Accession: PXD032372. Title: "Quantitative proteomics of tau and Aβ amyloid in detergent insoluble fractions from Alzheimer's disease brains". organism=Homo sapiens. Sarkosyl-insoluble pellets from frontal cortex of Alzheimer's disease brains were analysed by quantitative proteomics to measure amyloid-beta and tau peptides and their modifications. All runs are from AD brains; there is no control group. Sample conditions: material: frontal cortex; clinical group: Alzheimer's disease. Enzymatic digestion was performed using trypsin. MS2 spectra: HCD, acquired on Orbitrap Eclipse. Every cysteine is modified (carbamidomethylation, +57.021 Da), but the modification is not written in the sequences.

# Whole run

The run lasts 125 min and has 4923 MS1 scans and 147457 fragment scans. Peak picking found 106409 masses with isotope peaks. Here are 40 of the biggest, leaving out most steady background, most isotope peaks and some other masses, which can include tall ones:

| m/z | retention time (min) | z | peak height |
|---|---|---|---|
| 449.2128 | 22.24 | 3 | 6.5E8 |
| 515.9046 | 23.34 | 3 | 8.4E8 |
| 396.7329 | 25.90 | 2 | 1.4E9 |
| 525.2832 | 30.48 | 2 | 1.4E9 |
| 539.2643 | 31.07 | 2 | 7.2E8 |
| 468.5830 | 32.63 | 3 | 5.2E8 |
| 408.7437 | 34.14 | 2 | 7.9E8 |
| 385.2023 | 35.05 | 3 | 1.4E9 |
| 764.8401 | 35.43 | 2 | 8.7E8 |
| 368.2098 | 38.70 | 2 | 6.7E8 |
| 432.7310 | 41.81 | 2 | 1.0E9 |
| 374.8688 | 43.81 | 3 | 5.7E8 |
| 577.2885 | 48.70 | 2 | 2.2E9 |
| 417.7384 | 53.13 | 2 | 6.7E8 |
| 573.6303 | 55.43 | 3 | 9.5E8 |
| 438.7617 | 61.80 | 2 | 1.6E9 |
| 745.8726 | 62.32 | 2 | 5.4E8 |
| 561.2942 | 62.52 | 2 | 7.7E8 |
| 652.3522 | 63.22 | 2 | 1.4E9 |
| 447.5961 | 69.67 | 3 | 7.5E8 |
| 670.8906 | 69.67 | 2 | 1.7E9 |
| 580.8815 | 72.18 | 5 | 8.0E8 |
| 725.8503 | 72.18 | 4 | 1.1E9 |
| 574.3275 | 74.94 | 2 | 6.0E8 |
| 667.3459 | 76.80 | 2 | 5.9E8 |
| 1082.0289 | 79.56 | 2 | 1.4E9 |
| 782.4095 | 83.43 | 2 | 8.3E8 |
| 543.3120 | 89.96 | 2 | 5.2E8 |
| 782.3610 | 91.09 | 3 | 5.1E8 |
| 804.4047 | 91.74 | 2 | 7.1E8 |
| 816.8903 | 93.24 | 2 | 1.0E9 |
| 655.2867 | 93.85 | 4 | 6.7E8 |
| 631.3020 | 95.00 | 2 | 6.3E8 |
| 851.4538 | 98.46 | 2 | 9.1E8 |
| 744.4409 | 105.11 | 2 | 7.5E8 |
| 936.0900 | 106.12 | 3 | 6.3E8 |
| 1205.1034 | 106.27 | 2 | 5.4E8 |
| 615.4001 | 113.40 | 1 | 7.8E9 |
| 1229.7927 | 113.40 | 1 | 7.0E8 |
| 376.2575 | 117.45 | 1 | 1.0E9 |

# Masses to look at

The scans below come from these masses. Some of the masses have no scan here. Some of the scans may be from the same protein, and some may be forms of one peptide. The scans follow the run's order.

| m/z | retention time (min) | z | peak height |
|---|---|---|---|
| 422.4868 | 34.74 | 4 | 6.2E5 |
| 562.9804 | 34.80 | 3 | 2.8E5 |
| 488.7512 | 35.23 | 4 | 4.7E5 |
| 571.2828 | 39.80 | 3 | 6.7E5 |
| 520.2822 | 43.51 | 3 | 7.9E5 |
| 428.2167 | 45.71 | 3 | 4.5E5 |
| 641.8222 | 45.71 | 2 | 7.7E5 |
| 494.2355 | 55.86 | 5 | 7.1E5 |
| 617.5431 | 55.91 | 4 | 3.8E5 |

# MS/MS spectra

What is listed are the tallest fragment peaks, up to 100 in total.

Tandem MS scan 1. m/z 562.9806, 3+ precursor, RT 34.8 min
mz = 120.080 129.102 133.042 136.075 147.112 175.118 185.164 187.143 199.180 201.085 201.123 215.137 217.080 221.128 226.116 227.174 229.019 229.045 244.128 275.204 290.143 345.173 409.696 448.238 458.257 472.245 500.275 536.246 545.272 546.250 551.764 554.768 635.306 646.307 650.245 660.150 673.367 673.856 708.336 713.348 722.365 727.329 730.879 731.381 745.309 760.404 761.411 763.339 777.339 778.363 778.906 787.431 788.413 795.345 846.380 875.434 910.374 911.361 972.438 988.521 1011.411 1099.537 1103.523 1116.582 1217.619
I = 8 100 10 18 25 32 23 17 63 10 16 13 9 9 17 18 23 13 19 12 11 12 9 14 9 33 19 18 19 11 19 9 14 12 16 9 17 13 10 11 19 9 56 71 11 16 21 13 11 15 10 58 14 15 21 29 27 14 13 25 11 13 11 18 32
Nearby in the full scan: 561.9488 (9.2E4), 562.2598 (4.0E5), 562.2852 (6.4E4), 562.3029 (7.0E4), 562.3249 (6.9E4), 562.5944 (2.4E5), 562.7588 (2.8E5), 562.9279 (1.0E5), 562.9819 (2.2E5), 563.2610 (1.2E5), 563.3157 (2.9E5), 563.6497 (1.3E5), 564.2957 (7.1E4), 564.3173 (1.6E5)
Peak labels: 147.112 = y(1) +K; 275.204 = y(2) +K; 760.404 = y(6); 875.434 = y(7) +D; 988.521 = y(8) +L; 1116.582 = y(9) +Q; 1217.619 = y(10) +T; 673.367 = y(11) 2+ +K; 730.879 = y(12) 2+ +D; 787.431 = y(13) 2+ +I; 227.174 = b(2) +II; 129.102 = y(1)-H2O; 1099.537 = y(9)-NH3; 722.365 = y(12)-NH3 2+; 778.906 = y(13)-NH3 2+; 199.180 = a(2); 345.173 = int. DKT; 458.257 = int. IDKT; 731.381 = y(12) 2+ M+1
Rank 1: IIDKTQLDEENLKK
Reliability: confident

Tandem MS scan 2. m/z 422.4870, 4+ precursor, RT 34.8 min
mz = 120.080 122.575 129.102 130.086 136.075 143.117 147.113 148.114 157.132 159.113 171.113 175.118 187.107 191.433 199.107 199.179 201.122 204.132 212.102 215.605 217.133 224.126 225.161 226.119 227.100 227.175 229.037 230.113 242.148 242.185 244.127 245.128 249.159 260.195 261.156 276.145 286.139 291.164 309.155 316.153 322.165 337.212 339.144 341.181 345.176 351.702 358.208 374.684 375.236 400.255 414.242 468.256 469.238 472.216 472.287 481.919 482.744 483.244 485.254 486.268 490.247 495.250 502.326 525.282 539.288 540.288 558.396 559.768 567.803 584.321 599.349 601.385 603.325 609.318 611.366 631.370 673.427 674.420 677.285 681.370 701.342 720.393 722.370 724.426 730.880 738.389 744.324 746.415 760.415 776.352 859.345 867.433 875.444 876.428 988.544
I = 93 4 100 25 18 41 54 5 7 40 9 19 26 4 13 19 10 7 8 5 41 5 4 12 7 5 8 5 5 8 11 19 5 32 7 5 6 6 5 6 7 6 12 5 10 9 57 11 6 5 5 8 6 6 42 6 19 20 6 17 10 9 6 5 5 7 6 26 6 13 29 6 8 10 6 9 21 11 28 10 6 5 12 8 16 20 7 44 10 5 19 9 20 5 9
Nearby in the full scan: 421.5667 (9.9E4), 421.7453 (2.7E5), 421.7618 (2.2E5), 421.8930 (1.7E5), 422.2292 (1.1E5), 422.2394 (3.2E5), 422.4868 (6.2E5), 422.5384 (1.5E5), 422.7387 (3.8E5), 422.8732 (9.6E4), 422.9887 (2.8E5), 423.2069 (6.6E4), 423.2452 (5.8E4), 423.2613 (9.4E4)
The same neutral mass as scan 1, at another charge and at about the same time. Recurring here: that scan's b(2), y(1), y(6), y(7) and y(12) 2+.
Peak labels: 147.113 = y(1) +K; 502.326 = y(4) +NLK; 631.370 = y(5) +E; 760.415 = y(6) +E; 875.444 = y(7) +D; 609.318 = y(10) 2+ +TQL; 730.880 = y(12) 2+ +DK; 525.282 = y(13) 3+ +I; 227.175 = b(2) +II; 129.102 = y(1)-H2O; 130.086 = y(1)-NH3; 722.370 = y(12)-NH3 2+; 199.179 = a(2); 148.114 = y(1) M+1
Rank 1: IIDKTQLDEENLKK
Reliability: probable

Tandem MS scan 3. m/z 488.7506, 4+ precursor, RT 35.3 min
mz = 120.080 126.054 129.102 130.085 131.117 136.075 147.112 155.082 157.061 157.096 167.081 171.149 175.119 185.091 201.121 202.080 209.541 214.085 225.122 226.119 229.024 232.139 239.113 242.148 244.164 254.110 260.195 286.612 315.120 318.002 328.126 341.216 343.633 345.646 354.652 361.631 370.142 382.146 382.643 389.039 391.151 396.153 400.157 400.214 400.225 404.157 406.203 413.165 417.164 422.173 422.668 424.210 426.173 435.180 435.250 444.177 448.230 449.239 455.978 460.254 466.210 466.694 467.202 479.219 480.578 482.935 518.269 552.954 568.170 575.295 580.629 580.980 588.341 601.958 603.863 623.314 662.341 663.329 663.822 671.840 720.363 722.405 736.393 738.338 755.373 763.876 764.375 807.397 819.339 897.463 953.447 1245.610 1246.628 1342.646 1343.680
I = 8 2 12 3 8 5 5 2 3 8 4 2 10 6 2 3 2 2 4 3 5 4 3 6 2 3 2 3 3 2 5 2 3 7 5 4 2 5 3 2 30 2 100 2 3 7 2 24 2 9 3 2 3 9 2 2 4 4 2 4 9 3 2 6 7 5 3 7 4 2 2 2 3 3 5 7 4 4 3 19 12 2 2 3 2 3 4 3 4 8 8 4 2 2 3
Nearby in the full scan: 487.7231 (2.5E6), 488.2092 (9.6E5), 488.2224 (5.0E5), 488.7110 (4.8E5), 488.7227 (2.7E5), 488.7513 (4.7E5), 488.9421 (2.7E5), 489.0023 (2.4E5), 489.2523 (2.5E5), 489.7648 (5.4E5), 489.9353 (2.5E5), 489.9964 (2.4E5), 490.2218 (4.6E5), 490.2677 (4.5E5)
Peak labels: 175.119 = y(1) +R; 897.463 = y(7); 449.239 = y(7) 2+; 1245.610 = y(10) +PNH; 623.314 = y(10) 2+; 671.840 = y(11) 2+ +P; 448.230 = y(11) 3+; 720.363 = y(12) 2+ +P; 480.578 = y(12) 3+; 763.876 = y(13) 2+ +S; 807.397 = y(14) 2+ +S; 242.148 = b(2) +IQ; 663.329 = y(11)-NH3 2+; 755.373 = y(13)-NH3 2+; 225.122 = b(2)-NH3; 120.080 = immonium F; 764.375 = y(13) 2+ M+1
Rank 1: IQPSSPPPNHPNNHLFR
Reliability: confident

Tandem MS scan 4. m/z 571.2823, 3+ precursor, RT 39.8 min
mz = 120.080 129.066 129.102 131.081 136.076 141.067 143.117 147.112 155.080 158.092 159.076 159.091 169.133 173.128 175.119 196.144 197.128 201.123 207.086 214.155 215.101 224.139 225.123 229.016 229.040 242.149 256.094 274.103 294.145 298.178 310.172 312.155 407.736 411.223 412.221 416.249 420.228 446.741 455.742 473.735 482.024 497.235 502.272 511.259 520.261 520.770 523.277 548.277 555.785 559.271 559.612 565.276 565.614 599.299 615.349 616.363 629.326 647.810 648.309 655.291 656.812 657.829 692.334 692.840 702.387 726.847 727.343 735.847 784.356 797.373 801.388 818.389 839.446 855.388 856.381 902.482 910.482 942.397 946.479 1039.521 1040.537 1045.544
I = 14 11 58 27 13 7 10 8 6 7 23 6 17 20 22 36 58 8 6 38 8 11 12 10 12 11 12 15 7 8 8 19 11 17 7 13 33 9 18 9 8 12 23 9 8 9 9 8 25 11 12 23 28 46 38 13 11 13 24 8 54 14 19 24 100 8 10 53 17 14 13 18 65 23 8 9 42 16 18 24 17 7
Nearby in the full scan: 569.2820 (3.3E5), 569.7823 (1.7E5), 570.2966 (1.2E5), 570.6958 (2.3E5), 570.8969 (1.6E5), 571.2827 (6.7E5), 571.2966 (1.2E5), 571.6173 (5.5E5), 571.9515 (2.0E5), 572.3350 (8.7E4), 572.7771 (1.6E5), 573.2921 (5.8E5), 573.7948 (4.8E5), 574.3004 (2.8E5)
Peak labels: 175.119 = y(1) +R; 502.272 = y(4) +NVN; 615.349 = y(5) +L; 702.387 = y(6) +S; 839.446 = y(7) +H; 420.228 = y(7) 2+; 910.482 = y(8) +A; 455.742 = y(8) 2+; 1039.521 = y(9) +E; 520.261 = y(9) 2+; 555.785 = y(10) 2+ +A; 599.299 = y(11) 2+ +S; 656.812 = y(12) 2+ +D; 692.334 = y(13) 2+ +A; 735.847 = y(14) 2+ +S; 242.149 = b(2) +QL; 158.092 = y(1)-NH3; 411.223 = y(7)-H2O 2+; 446.741 = y(8)-H2O 2+; 511.259 = y(9)-H2O 2+; 647.810 = y(12)-H2O 2+; 648.309 = y(12)-NH3 2+; 726.847 = y(14)-H2O 2+; 727.343 = y(14)-NH3 2+; 224.139 = b(2)-H2O; 225.123 = b(2)-NH3; 312.155 = b(3)-NH3; 497.235 = b(5)-H2O; 855.388 = b(9)-H2O; 214.155 = a(2); 565.276 = precursor-H2O 3+; 131.081 = int. SA-CO; 141.067 = int. SA-H2O; 159.076 = int. SA; 173.128 = int. LS-CO; 201.123 = int. LS; 256.094 = int. SAD-H2O; 274.103 = int. SAD; 565.614 = precursor-H2O 3+ M+1; 692.840 = y(13) 2+ M+1
Rank 1: QLSADSAEAHSLNVNR
Reliability: confident

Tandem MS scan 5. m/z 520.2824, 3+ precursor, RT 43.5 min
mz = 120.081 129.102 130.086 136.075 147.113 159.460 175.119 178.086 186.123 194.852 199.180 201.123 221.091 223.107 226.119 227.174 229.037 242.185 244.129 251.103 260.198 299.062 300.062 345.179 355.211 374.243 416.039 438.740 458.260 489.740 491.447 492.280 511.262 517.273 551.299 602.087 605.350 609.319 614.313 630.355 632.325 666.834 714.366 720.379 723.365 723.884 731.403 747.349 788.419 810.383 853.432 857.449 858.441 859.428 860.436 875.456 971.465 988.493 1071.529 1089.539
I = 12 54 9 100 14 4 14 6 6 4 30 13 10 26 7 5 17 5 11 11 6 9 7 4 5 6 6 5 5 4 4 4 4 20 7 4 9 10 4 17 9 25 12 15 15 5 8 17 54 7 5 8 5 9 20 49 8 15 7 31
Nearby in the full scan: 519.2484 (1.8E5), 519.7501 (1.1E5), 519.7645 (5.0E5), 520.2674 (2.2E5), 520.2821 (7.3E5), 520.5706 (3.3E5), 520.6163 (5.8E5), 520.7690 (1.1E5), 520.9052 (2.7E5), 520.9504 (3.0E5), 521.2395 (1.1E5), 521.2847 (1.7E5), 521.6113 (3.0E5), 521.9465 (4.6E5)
Compared with scan 2, the neutral mass is about 128.09 Da lighter. The peaks in common include scan 2's b(2) and y(1). Moved by the same mass, divided by the ion's charge: scan 2's y(4) to 374.243 (y(3) here), y(6) to 632.325 (y(5) here), y(7) to 747.349 (y(6) here), y(12) 2+ to 666.834 (y(11) 2+ here).
Peak labels: 147.113 = y(1) +K; 260.198 = y(2) +L; 374.243 = y(3) +N; 632.325 = y(5) +EE; 747.349 = y(6) +D; 860.436 = y(7) +L; 988.493 = y(8) +Q; 1089.539 = y(9) +T; 609.319 = y(10) 2+ +K; 666.834 = y(11) 2+ +D; 723.365 = y(12) 2+ +I; 227.174 = b(2) +II; 129.102 = y(1)-H2O; 130.086 = y(1)-NH3; 242.185 = y(2)-H2O; 614.313 = y(5)-H2O; 971.465 = y(8)-NH3; 1071.529 = y(9)-H2O; 714.366 = y(12)-H2O 2+; 199.180 = a(2); 345.179 = int. DKT; 458.260 = int. IDKT
Rank 1: IIDKTQLDEENLK
Reliability: confident
Another precursor seems to contribute: YSGTLNLDR, 2+, precursor 519.77. Ions: 175.119 = y(1); 251.103 = b(2); 517.273 = y(4); 630.355 = y(5); 731.403 = y(6); 788.419 = y(7); 875.456 = y(8)

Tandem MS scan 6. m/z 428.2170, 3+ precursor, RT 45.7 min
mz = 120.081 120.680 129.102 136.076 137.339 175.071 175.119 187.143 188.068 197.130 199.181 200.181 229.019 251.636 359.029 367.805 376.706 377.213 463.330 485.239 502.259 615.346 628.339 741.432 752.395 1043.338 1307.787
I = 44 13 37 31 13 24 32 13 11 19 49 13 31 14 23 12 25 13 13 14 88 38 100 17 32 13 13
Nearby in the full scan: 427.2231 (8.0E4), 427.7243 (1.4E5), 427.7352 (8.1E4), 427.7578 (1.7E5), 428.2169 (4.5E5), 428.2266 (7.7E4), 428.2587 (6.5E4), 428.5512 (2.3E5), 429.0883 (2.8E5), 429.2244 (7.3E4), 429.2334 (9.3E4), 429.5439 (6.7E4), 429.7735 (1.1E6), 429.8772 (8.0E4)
Peak labels: 175.119 = y(1) +R; 502.259 = y(4) +PTE; 251.636 = y(4) 2+; 615.346 = y(5) +L; 752.395 = y(6) +H; 376.706 = y(6) 2+; 485.239 = y(4)-NH3; 175.071 = a(2)
Rank 1: DSNTLHLPTER
Reliability: probable

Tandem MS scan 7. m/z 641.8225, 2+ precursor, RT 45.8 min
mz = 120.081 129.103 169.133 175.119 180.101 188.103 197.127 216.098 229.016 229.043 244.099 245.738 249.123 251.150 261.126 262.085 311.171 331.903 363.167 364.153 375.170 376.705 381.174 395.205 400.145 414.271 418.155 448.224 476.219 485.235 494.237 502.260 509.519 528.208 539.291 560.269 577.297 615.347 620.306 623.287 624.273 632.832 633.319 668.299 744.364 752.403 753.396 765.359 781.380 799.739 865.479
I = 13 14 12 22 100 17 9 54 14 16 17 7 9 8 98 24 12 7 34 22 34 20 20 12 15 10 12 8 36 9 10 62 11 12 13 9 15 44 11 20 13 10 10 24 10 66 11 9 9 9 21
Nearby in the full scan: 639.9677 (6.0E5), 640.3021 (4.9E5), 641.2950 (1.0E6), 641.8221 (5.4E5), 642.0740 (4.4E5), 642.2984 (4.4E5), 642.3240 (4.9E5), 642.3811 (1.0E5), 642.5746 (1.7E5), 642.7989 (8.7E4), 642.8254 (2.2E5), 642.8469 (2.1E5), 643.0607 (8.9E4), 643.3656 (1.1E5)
Same neutral mass as scan 6, in a different charge state and at about the same time. Shared peaks include that scan's y(1), y(4), y(5), y(6) and y(6) 2+.
Peak labels: 175.119 = y(1) +R; 502.260 = y(4) +PTE; 615.347 = y(5) +L; 752.403 = y(6) +H; 376.705 = y(6) 2+; 865.479 = y(7) +L; 418.155 = b(4); 668.299 = b(6) +LH; 781.380 = b(7) +L; 485.235 = y(4)-NH3; 400.145 = b(4)-H2O
Rank 1: DSNTLHLPTER
Reliability: confident

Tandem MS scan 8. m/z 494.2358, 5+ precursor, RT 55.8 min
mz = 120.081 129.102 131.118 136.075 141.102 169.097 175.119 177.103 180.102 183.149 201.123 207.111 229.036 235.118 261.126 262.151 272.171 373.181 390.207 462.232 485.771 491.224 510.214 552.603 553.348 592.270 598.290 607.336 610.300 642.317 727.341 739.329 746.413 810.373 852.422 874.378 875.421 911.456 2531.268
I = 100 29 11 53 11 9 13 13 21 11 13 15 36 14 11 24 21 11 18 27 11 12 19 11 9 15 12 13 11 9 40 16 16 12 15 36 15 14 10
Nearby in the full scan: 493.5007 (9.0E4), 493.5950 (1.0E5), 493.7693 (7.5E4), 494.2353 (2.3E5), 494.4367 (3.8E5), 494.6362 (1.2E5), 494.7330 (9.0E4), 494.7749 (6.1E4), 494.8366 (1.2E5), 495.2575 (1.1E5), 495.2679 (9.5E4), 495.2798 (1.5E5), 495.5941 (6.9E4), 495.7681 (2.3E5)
Peak labels: 175.119 = y(1) +R; 262.151 = y(2) +S; 390.207 = y(3) +Q; 592.270 = y(5) +SD; 852.422 = y(7) +LF; 373.181 = y(3)-NH3; 207.111 = a(2); 120.081 = immonium F; 136.075 = immonium Y
Rank 1: FSPANYDQAHLHPHLFSDQSR
Reliability: probable

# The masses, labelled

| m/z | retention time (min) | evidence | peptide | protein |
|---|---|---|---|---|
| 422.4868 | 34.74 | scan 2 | IIDKTQLDEENLKK | SIK3 |
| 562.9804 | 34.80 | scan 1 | IIDKTQLDEENLKK | SIK3 |
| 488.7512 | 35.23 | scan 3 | IQPSSPPPNHPNNHLFR | SIK3 |
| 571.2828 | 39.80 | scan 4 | QLSADSAEAHSLNVNR | SIK3 |
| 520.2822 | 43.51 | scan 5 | IIDKTQLDEENLK | SIK3 |
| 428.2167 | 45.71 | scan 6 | DSNTLHLPTER | SIK3 |
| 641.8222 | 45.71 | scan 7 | DSNTLHLPTER | SIK3 |
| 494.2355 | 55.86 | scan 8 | FSPANYDQAHLHPHLFSDQSR | SIK3 |
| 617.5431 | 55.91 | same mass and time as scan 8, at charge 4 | FSPANYDQAHLHPHLFSDQSR | SIK3 |

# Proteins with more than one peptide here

- Scans 1, 2, 3, 4, 5, 6, 7 and 8: 6 peptides of Serine/threonine-protein kinase SIK3 (SIK3, Q9Y2K2). These scans cover residues 96-109, 608-618, 727-743 and 864-900 of its 1321 residues.